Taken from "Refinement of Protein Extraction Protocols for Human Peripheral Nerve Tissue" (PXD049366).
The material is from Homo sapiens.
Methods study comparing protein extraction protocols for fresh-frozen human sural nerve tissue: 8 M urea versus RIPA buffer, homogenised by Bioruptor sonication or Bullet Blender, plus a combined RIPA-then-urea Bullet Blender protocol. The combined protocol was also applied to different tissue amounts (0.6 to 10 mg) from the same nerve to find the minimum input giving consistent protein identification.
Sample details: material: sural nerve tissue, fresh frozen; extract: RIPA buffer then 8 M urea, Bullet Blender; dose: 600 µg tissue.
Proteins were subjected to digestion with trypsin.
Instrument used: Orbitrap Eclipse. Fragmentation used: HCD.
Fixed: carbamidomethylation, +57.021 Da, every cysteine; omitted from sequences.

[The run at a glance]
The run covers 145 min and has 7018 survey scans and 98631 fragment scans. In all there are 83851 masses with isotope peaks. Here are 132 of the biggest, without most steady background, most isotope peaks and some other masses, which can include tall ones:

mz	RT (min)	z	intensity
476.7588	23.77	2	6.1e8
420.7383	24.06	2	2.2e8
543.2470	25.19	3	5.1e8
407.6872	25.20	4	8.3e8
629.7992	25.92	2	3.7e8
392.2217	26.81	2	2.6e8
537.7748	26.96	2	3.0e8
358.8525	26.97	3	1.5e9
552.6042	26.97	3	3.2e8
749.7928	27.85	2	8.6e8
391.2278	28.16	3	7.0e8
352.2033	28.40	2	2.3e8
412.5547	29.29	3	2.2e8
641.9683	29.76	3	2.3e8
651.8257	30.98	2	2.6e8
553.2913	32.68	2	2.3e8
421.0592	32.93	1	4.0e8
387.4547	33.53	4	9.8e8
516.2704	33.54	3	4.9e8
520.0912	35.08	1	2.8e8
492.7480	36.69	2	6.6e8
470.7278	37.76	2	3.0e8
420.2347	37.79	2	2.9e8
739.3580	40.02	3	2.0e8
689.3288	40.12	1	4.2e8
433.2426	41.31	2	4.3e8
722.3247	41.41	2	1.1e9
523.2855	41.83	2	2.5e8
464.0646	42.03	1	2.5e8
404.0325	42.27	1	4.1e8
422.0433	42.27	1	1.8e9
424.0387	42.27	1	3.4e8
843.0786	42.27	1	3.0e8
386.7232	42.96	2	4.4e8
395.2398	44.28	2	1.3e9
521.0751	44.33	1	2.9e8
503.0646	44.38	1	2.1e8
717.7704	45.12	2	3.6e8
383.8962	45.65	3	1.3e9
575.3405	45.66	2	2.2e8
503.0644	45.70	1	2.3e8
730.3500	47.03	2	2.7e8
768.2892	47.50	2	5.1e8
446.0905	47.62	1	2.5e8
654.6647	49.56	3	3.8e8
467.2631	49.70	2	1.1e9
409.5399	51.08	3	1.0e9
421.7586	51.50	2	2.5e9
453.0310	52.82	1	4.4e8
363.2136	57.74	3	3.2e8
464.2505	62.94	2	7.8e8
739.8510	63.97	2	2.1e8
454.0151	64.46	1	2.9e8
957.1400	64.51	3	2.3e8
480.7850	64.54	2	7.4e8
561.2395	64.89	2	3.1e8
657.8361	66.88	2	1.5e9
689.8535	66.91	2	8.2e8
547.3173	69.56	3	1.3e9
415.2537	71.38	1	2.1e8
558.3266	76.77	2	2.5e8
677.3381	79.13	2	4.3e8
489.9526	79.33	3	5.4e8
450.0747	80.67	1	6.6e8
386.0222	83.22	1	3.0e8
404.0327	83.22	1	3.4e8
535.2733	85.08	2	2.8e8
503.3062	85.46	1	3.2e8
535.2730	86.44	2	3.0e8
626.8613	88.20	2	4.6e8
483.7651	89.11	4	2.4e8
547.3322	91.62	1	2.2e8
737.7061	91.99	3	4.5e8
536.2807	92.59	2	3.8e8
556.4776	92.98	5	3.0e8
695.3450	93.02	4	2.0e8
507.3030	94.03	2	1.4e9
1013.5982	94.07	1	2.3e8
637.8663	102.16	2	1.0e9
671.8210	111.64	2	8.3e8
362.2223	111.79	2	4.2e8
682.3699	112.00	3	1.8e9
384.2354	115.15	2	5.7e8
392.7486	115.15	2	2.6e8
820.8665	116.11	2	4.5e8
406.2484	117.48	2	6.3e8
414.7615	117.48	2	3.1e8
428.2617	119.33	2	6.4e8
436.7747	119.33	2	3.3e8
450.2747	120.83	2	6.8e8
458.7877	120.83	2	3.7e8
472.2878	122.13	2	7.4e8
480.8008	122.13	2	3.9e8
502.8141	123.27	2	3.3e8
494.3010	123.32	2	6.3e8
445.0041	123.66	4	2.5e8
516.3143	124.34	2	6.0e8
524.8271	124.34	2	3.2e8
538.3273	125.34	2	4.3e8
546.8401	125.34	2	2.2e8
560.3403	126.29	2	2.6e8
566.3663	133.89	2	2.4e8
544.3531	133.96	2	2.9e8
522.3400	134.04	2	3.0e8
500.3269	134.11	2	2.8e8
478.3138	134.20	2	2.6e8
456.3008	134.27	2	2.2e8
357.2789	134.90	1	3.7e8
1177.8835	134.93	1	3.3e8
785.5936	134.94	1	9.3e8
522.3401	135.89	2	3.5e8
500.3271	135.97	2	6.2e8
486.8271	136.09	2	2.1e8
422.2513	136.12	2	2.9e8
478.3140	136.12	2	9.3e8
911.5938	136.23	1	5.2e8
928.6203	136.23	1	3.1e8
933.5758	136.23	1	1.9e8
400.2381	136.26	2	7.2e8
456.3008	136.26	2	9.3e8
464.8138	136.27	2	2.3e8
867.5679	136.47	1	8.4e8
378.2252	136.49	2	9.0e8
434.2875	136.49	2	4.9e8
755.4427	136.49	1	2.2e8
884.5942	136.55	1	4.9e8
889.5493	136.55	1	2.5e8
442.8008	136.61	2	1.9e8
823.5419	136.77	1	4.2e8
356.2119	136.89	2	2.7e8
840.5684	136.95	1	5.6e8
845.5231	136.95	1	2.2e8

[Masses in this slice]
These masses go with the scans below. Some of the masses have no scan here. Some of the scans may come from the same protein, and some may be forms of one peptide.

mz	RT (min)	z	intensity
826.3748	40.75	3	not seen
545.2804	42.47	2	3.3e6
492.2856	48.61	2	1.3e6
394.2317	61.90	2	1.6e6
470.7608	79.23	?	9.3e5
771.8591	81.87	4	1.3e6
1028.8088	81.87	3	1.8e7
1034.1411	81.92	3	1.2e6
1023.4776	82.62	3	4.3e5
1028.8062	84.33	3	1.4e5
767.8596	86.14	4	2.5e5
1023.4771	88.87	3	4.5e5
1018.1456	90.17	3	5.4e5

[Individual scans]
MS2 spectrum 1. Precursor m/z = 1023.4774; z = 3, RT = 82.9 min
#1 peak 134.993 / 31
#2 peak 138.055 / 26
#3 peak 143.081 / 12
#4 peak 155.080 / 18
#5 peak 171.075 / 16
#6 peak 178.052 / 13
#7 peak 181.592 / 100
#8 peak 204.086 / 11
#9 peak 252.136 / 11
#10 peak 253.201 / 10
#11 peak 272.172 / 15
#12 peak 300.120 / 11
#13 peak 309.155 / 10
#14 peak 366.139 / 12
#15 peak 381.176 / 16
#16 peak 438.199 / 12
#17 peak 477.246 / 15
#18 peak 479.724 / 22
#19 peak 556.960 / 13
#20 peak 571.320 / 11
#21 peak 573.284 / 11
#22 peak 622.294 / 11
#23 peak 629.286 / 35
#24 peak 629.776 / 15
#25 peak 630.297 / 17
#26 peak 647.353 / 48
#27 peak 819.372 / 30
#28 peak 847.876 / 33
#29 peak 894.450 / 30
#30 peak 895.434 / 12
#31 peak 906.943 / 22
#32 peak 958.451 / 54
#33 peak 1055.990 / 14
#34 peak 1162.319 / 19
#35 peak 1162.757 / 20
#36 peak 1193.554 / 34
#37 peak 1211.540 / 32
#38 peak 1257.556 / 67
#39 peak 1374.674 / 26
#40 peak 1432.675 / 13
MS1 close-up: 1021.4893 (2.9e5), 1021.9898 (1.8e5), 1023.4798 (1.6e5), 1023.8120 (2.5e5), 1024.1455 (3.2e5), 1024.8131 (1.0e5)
Explained peaks: 272.17 -> y2 +PR, 573.28 -> y5 +PM[Oxidation]G, 630.30 -> y6 +G, 958.45 -> y10, 479.72 -> y10++, 1257.56 -> y13 +P[Oxidation]GE, 629.29 -> y13++, 819.37 -> y17++, 847.88 -> y18++ +G, 1211.54 -> y25++, 647.35 -> b8, 1374.67 -> b15, 894.45 -> y10-CH4SO, 1193.55 -> y13-CH4SO, 143.08 -> int. P[Oxidation]G-CO, 155.08 -> int. PG, 171.08 -> int. P[Oxidation]G, 252.14 -> int. PGP, 300.12 -> int. GEP[Oxidation], 309.16 -> int. GPPG, 381.18 -> int. PPGE, 477.25 -> int. PGPPGA
Top hit: GLPGPPGAP[Oxidation]GPQGFQGPPGEP[Oxidation]GEP[Oxidation]GASGPM[Oxidation]GPR
Match confidence: very low
Also possible: GLPGPPGAP[Oxidation]GPQGFQGPPGEP[Oxidation]GEP[Oxidation]GASGP[Oxidation]MGPR [very low]
These differ only in where the modification sits.
Source protein: Collagen alpha-1(I) chain (COL1A1, P02452), if the peptide is right

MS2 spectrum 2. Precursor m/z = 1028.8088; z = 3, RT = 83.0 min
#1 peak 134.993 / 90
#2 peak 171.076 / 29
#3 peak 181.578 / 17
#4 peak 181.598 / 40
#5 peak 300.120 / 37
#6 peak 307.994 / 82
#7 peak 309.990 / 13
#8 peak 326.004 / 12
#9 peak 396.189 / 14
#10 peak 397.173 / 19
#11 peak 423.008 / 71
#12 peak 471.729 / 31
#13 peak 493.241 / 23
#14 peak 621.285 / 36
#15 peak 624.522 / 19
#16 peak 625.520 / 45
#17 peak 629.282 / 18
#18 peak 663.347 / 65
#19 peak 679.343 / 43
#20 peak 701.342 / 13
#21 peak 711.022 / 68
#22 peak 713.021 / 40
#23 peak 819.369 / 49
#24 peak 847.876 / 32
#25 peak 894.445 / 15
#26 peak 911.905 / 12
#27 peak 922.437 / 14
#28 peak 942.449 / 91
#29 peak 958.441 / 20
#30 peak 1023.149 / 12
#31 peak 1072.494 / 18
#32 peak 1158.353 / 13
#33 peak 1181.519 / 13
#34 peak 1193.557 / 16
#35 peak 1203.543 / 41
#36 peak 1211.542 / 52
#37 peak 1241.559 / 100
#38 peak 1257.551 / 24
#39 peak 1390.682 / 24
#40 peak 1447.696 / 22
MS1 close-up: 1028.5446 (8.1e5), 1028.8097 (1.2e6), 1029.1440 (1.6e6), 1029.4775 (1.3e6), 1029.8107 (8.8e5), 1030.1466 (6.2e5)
Explained peaks: 701.34 -> y7, 942.45 -> y10 +P[Oxidation]GA, 471.73 -> y10++, 1241.56 -> y13 +P[Oxidation]GE, 621.29 -> y13++, 819.37 -> y17++, 847.88 -> y18++ +G, 911.91 -> y19++ +Q, 1211.54 -> y25++, 663.35 -> b8, 1390.68 -> b15, 1447.70 -> b16 +G, 300.12 -> int. P[Oxidation]GE, 396.19 -> int. P[Oxidation]GPQ, 397.17 -> int. PP[Oxidation]GE, 493.24 -> int. P[Oxidation]GPPGA
Top hit: GLP[Oxidation]GPPGAP[Oxidation]GPQGFQGPP[Oxidation]GEP[Oxidation]GEP[Oxidation]GASGPMGPR
Match confidence: very low
Also possible: GLPGPP[Oxidation]GAP[Oxidation]GPQGFQGPP[Oxidation]GEP[Oxidation]GEP[Oxidation]GASGPMGPR [very low]
These differ only in where the modification sits.
Source protein: Collagen alpha-1(I) chain (COL1A1, P02452), if the peptide is right

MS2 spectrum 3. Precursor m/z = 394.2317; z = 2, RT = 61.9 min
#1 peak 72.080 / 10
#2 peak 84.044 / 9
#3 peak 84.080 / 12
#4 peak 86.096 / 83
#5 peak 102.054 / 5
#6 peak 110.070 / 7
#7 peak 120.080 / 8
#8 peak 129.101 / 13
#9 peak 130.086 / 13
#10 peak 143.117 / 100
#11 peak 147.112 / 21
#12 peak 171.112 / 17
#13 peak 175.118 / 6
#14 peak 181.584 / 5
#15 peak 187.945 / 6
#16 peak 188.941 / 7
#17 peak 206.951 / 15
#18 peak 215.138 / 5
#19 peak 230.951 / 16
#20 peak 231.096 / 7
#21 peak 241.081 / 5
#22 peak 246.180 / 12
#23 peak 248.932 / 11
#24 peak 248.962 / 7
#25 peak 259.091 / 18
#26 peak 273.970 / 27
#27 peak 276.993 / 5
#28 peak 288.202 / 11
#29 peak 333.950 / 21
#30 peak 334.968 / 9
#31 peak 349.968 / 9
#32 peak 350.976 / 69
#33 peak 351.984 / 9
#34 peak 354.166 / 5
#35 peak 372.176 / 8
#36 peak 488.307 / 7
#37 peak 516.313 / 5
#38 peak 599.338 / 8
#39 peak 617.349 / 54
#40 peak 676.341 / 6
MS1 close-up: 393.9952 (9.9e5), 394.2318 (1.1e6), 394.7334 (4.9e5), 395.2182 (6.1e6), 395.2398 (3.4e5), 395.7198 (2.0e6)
Explained peaks: 147.11 -> y1 +K, 246.18 -> y2 +V, 488.31 -> y4 +EL, 617.35 -> y5 +E, 171.11 -> b2 +GL, 129.10 -> y1-H2O, 130.09 -> y1-NH3, 599.34 -> y5-H2O, 143.12 -> a2, 231.10 -> int. EE-CO, 241.08 -> int. EE-H2O, 259.09 -> int. EE, 354.17 -> int. LEE-H2O, 372.18 -> int. LEE, 72.08 -> imm(V), 84.04 -> imm(E-H2O), 84.08 -> imm(K-NH3), 86.10 -> imm(L/I), 102.05 -> imm(E)
Top hit: GLEELVK
Match confidence: low
Source protein: Filamin-B (FLNB, O75369), if the peptide is right

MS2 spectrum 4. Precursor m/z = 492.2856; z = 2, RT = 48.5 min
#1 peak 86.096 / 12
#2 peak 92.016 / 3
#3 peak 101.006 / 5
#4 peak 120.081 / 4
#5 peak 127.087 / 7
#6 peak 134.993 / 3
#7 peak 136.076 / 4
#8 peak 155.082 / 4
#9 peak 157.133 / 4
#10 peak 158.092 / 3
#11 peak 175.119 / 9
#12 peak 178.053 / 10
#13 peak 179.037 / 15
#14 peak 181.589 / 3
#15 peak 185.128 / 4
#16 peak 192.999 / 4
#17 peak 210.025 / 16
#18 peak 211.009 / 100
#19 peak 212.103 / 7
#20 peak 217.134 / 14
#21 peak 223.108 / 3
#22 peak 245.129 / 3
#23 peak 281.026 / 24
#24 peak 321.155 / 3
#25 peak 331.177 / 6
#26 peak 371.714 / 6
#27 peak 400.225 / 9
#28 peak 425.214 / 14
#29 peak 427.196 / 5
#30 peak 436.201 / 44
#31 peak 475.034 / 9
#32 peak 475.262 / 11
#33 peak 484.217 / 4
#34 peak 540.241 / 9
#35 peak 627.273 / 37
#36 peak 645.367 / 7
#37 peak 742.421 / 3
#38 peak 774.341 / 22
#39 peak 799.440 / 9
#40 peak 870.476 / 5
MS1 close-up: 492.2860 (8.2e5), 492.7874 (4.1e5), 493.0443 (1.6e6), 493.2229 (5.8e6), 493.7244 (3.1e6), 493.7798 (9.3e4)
Explained peaks: 175.12 -> y1 +R, 475.26 -> y5, 645.37 -> y7 +GL, 742.42 -> y8 +P, 371.71 -> y8++, 799.44 -> y9 +G, 400.23 -> y9++, 870.48 -> y10 +A, 185.13 -> b2 +IA, 158.09 -> y1-NH3, 157.13 -> a2, 86.10 -> imm(L/I)
Top hit: IAGPGLGSGVR
Match confidence: very high
Source protein: Filamin-B (FLNB, O75369)
Further peaks fit a co-eluting peptide: GGPFSDSYR, charge 2, m/z 493.22; its peaks: 212.10 -> b3, 425.21 -> y3, 540.24 -> y4, 627.27 -> y5, 774.34 -> y6

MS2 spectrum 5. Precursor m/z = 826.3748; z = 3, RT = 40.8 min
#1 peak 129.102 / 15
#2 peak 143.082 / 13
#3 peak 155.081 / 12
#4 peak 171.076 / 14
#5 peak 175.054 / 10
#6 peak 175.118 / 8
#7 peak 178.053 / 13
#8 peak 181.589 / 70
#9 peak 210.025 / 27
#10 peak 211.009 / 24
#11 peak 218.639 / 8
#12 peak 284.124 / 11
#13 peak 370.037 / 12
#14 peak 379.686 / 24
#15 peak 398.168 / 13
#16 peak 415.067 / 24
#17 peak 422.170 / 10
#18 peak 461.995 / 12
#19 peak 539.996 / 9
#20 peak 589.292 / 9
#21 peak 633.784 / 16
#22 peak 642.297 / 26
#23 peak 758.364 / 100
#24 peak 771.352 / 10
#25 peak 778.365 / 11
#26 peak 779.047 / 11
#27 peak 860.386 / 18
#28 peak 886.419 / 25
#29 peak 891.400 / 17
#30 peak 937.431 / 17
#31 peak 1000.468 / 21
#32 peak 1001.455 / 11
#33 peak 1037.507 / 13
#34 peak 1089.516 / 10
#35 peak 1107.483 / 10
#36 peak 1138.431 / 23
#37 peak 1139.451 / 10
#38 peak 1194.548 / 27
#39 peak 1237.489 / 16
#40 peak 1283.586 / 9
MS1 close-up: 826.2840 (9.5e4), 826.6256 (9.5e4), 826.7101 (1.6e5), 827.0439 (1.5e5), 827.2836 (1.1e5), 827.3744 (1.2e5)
Explained peaks: 175.12 -> y1 +R, 758.36 -> y7, 379.69 -> y7++, 886.42 -> y9 +GA, 1000.47 -> y10 +N, 1283.59 -> y13 +PGE, 642.30 -> y13++, 398.17 -> b5, 1194.55 -> b14, 860.39 -> b20++, 633.78 -> y13-NH3++, 143.08 -> int. P[Oxidation]G-CO, 155.08 -> int. GP, 171.08 -> int. P[Oxidation]G, 284.12 -> int. PGE
Top hit: GDAGPAGPKGEP[Oxidation]GSPGENGAP[Oxidation]GQMGPR
Match confidence: very low
Also possible: GDAGPAGPKGEP[Oxidation]GSPGENGAPGQM[Oxidation]GPR [very low]
These differ only in where the modification sits.
Source protein: Collagen alpha-1(I) chain (COL1A1, P02452), if the peptide is right

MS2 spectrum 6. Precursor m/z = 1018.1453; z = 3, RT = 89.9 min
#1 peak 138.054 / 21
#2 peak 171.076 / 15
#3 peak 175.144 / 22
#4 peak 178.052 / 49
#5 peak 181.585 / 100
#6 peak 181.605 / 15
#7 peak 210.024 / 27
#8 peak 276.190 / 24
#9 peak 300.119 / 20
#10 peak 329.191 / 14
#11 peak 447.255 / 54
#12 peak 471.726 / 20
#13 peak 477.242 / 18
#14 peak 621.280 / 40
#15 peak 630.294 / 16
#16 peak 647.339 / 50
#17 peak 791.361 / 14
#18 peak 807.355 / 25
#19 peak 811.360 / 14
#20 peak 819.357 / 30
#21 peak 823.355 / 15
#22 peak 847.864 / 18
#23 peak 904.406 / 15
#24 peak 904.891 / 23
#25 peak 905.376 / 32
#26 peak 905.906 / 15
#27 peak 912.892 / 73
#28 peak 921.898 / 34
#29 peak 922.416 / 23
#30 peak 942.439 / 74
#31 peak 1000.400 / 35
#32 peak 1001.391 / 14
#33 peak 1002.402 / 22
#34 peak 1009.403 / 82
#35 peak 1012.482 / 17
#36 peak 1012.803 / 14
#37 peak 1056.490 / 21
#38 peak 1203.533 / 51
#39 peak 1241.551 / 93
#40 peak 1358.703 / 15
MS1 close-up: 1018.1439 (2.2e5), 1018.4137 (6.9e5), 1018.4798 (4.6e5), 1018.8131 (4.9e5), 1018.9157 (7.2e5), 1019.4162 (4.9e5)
Explained peaks: 329.19 -> y3 +GPR, 630.29 -> y6 +GPM[Oxidation], 942.44 -> y10, 471.73 -> y10++, 1241.55 -> y13 +P[Oxidation]GE, 621.28 -> y13++, 819.36 -> y17++, 847.86 -> y18++ +G, 1203.53 -> y25++, 647.34 -> b8, 1012.48 -> precursor-NH3+++, 300.12 -> int. P[Oxidation]GE, 477.24 -> int. PGPPGA
Top hit: GLPGPPGAPGPQGFQGPP[Oxidation]GEP[Oxidation]GEPGASGPM[Oxidation]GPR
Match confidence: very low
Also possible: GLPGPPGAP[Oxidation]GPQGFQGPPGEP[Oxidation]GEPGASGPM[Oxidation]GPR [very low]
These differ only in where the modification sits.
Source protein: Collagen alpha-1(I) chain (COL1A1, P02452), if the peptide is right

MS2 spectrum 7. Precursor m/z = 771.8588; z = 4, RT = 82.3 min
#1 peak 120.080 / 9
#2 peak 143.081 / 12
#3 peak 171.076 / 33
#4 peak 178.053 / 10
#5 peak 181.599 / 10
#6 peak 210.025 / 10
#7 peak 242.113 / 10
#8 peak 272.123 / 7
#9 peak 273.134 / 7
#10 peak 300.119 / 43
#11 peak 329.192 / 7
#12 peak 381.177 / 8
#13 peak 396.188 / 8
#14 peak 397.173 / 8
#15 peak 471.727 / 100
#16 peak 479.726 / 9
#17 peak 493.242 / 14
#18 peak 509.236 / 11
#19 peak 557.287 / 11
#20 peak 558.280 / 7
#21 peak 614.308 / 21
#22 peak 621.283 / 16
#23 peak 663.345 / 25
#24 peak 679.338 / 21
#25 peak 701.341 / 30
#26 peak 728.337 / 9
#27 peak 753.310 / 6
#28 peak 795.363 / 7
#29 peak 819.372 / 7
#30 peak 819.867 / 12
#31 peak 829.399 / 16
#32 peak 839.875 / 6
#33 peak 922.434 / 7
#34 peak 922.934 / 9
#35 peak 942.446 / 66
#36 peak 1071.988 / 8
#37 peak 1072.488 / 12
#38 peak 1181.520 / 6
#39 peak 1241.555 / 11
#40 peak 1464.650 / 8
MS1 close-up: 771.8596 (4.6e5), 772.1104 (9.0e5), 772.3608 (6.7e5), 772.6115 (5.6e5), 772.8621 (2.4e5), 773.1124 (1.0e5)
Explained peaks: 329.19 -> y3 +GPR, 557.29 -> y5 +PM, 614.31 -> y6 +G, 701.34 -> y7 +S, 829.40 -> y9 +GA, 942.45 -> y10 +P[Oxidation], 471.73 -> y10++, 1241.56 -> y13 +P[Oxidation]GE, 621.28 -> y13++, 819.37 -> y17++, 663.35 -> b8, 143.08 -> int. P[Oxidation]G-CO, 171.08 -> int. P[Oxidation]G, 242.11 -> int. GAP[Oxidation], 300.12 -> int. P[Oxidation]GE, 396.19 -> int. P[Oxidation]GPQ, 397.17 -> int. PP[Oxidation]GE, 493.24 -> int. P[Oxidation]GPPGA, 120.08 -> imm(F), 819.87 -> y17++ M+1
Top hit: GLP[Oxidation]GPPGAP[Oxidation]GPQGFQGPP[Oxidation]GEP[Oxidation]GEP[Oxidation]GASGPMGPR
Match confidence: very low
Also possible: GLP[Oxidation]GPP[Oxidation]GAP[Oxidation]GPQGFQGPPGEP[Oxidation]GEP[Oxidation]GASGPMGPR [very low]
These differ only in where the modification sits.
Source protein: Collagen alpha-1(I) chain (COL1A1, P02452), if the peptide is right

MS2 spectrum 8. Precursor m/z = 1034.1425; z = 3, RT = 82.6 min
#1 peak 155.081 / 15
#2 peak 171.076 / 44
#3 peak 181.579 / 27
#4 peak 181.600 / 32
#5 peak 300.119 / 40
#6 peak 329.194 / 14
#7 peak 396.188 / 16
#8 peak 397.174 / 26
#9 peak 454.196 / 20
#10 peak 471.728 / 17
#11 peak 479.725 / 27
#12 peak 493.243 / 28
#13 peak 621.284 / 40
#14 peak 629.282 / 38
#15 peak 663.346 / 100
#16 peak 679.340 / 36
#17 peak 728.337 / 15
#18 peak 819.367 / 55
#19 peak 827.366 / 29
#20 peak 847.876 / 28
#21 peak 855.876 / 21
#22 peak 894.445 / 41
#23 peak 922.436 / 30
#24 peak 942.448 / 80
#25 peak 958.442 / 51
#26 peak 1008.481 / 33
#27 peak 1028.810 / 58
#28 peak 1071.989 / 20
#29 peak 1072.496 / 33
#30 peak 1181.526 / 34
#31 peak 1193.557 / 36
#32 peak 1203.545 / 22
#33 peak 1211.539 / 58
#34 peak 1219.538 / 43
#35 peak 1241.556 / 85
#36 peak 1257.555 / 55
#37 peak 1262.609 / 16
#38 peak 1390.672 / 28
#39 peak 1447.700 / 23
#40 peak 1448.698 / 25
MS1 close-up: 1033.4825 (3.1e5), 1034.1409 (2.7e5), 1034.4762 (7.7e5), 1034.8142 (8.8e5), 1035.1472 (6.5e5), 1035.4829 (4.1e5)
Explained peaks: 329.19 -> y3 +GPR, 958.44 -> y10, 479.73 -> y10++, 1257.56 -> y13 +P[Oxidation]GE, 629.28 -> y13++, 827.37 -> y17++, 855.88 -> y18++ +G, 1219.54 -> y25++, 663.35 -> b8, 1262.61 -> b14, 1390.67 -> b15 +Q, 1447.70 -> b16 +G, 894.45 -> y10-CH4SO, 1193.56 -> y13-CH4SO, 300.12 -> int. GEP[Oxidation], 396.19 -> int. P[Oxidation]GPQ, 397.17 -> int. P[Oxidation]PGE, 454.20 -> int. PGEP[Oxidation]G, 493.24 -> int. P[Oxidation]GPPGA, 1448.70 -> b16 M+1
Top hit: GLP[Oxidation]GPPGAP[Oxidation]GPQGFQGP[Oxidation]PGEP[Oxidation]GEP[Oxidation]GASGPM[Oxidation]GPR
Match confidence: very low
Also possible: GLPGPP[Oxidation]GAP[Oxidation]GPQGFQGP[Oxidation]PGEP[Oxidation]GEP[Oxidation]GASGPM[Oxidation]GPR [very low]; GLPGP[Oxidation]PGAP[Oxidation]GPQGFQGPP[Oxidation]GEP[Oxidation]GEP[Oxidation]GASGPM[Oxidation]GPR [very low]
These differ only in where the modification sits.
Source protein: Collagen alpha-1(I) chain (COL1A1, P02452), if the peptide is right

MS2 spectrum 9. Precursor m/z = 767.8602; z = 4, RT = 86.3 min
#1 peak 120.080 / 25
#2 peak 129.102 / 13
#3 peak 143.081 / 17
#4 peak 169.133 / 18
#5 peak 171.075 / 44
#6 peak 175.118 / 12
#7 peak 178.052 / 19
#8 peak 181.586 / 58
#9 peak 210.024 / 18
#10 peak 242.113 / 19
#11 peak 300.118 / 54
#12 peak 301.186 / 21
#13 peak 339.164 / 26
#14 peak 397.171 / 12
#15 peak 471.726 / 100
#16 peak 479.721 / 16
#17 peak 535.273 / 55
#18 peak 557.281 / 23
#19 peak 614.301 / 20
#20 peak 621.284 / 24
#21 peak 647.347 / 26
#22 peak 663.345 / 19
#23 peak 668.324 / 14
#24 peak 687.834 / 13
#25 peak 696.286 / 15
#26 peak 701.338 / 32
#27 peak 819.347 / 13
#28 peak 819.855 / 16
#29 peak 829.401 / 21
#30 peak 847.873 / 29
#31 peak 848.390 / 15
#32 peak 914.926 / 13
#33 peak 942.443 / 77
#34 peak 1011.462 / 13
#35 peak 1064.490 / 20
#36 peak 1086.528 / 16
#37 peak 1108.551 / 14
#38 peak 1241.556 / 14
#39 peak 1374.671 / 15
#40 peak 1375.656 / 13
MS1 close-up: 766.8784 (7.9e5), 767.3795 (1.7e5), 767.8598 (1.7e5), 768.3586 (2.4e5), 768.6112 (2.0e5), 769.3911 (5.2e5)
Explained peaks: 175.12 -> y1 +R, 557.28 -> y5, 614.30 -> y6 +G, 701.34 -> y7 +S, 829.40 -> y9 +GA, 942.44 -> y10 +P[Oxidation], 471.73 -> y10++, 1241.56 -> y13 +P[Oxidation]GE, 621.28 -> y13++, 847.87 -> y18++, 647.35 -> b8, 1374.67 -> b15, 143.08 -> int. P[Oxidation]G-CO, 171.08 -> int. P[Oxidation]G, 242.11 -> int. GAP[Oxidation], 300.12 -> int. P[Oxidation]GE, 339.16 -> int. PGAP[Oxidation], 397.17 -> int. PP[Oxidation]GE, 120.08 -> imm(F)
Top hit: GLPGPPGAP[Oxidation]GPQGFQGPP[Oxidation]GEP[Oxidation]GEP[Oxidation]GASGPMGPR
Match confidence: very low
Source protein: Collagen alpha-1(I) chain (COL1A1, P02452), if the peptide is right

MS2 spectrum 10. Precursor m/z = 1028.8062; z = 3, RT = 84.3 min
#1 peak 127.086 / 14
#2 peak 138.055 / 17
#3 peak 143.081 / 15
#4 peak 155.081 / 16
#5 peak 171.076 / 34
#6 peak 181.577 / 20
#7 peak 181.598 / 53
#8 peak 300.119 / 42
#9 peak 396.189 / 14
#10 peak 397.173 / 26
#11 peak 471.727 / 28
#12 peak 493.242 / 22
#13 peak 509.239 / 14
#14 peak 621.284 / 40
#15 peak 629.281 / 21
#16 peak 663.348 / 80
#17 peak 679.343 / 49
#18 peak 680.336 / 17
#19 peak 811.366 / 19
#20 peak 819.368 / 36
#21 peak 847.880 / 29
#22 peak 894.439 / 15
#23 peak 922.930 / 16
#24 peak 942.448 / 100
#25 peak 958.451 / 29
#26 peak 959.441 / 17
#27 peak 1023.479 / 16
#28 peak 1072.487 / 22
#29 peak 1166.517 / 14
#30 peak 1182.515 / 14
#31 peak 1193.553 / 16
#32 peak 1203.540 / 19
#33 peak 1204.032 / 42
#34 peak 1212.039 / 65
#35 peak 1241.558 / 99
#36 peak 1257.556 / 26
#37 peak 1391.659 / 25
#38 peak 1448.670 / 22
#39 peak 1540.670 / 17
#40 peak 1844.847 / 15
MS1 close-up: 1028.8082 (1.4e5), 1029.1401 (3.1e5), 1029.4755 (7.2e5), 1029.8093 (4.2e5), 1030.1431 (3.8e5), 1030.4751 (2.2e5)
Explained peaks: 942.45 -> y10, 471.73 -> y10++, 1241.56 -> y13 +P[Oxidation]GE, 621.28 -> y13++, 1540.67 -> y16 +P[Oxidation]GE, 819.37 -> y17++ +P, 847.88 -> y18++ +G, 1203.54 -> y25++, 679.34 -> b8, 300.12 -> int. P[Oxidation]GE, 396.19 -> int. QGPP[Oxidation], 397.17 -> int. PP[Oxidation]GE, 493.24 -> int. PP[Oxidation]GAPG, 509.24 -> int. P[Oxidation]GPP[Oxidation]GA, 1204.03 -> y25++ M+1
Top hit: GLP[Oxidation]GPP[Oxidation]GAPGPQGFQGPP[Oxidation]GEP[Oxidation]GEP[Oxidation]GASGPMGPR
Match confidence: very low
Also possible: GLP[Oxidation]GPPGAP[Oxidation]GPQGFQGPP[Oxidation]GEP[Oxidation]GEP[Oxidation]GASGPMGPR [very low]
These differ only in where the modification sits.
Source protein: Collagen alpha-1(I) chain (COL1A1, P02452), if the peptide is right

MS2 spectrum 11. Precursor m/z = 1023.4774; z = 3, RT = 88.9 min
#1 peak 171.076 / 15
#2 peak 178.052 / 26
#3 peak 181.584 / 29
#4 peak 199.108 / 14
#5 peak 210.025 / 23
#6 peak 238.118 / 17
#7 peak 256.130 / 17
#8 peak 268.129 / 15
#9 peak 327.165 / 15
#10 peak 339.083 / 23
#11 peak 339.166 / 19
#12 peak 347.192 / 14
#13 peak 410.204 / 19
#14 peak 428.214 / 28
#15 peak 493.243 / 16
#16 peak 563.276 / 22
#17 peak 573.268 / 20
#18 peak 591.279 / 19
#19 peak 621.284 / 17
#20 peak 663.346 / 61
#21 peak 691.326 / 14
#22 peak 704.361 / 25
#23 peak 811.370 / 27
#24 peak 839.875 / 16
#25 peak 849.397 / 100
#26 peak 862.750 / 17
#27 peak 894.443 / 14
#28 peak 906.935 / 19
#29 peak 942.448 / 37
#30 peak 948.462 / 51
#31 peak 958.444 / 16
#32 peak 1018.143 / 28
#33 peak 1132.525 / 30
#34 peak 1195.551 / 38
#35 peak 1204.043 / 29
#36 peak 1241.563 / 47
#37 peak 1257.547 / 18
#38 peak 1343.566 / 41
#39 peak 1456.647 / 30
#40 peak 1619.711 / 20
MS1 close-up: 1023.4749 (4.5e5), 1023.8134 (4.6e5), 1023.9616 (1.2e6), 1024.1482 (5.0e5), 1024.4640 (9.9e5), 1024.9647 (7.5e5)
Explained peaks: 942.45 -> y10, 1241.56 -> y13 +P[Oxidation]GE, 621.28 -> y13++, 811.37 -> y17++, 839.88 -> y18++ +G, 663.35 -> b8
Top hit: GLP[Oxidation]GPPGAP[Oxidation]GPQGFQGPPGEP[Oxidation]GEP[Oxidation]GASGPMGPR
Match confidence: very low
Also possible: GLP[Oxidation]GPP[Oxidation]GAPGPQGFQGPPGEP[Oxidation]GEP[Oxidation]GASGPMGPR [very low]
These differ only in where the modification sits.
Source protein: Collagen alpha-1(I) chain (COL1A1, P02452), if the peptide is right

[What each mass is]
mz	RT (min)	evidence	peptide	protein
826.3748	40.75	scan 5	GDAGPAGPKGEP[Oxidation]GSPGENGAP[Oxidation]GQMGPR (only a guess)	COL1A1, if the peptide is right
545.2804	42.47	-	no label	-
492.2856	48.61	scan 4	IAGPGLGSGVR	FLNB
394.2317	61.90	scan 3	GLEELVK (uncertain)	FLNB, if the peptide is right
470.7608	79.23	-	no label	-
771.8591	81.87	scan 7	GLP[Oxidation]GPPGAP[Oxidation]GPQGFQGPP[Oxidation]GEP[Oxidation]GEP[Oxidation]GASGPMGPR (only a guess)	COL1A1, if the peptide is right
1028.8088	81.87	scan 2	GLP[Oxidation]GPPGAP[Oxidation]GPQGFQGPP[Oxidation]GEP[Oxidation]GEP[Oxidation]GASGPMGPR (only a guess)	COL1A1, if the peptide is right
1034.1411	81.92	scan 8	GLP[Oxidation]GPPGAP[Oxidation]GPQGFQGP[Oxidation]PGEP[Oxidation]GEP[Oxidation]GASGPM[Oxidation]GPR (only a guess)	COL1A1, if the peptide is right
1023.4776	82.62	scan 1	GLPGPPGAP[Oxidation]GPQGFQGPPGEP[Oxidation]GEP[Oxidation]GASGPM[Oxidation]GPR (only a guess)	COL1A1, if the peptide is right
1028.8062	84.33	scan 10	GLP[Oxidation]GPP[Oxidation]GAPGPQGFQGPP[Oxidation]GEP[Oxidation]GEP[Oxidation]GASGPMGPR (only a guess)	COL1A1, if the peptide is right
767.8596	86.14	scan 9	GLPGPPGAP[Oxidation]GPQGFQGPP[Oxidation]GEP[Oxidation]GEP[Oxidation]GASGPMGPR (only a guess)	COL1A1, if the peptide is right
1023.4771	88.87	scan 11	GLP[Oxidation]GPPGAP[Oxidation]GPQGFQGPPGEP[Oxidation]GEP[Oxidation]GASGPMGPR (only a guess)	COL1A1, if the peptide is right
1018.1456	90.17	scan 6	GLPGPPGAPGPQGFQGPP[Oxidation]GEP[Oxidation]GEPGASGPM[Oxidation]GPR (only a guess)	COL1A1, if the peptide is right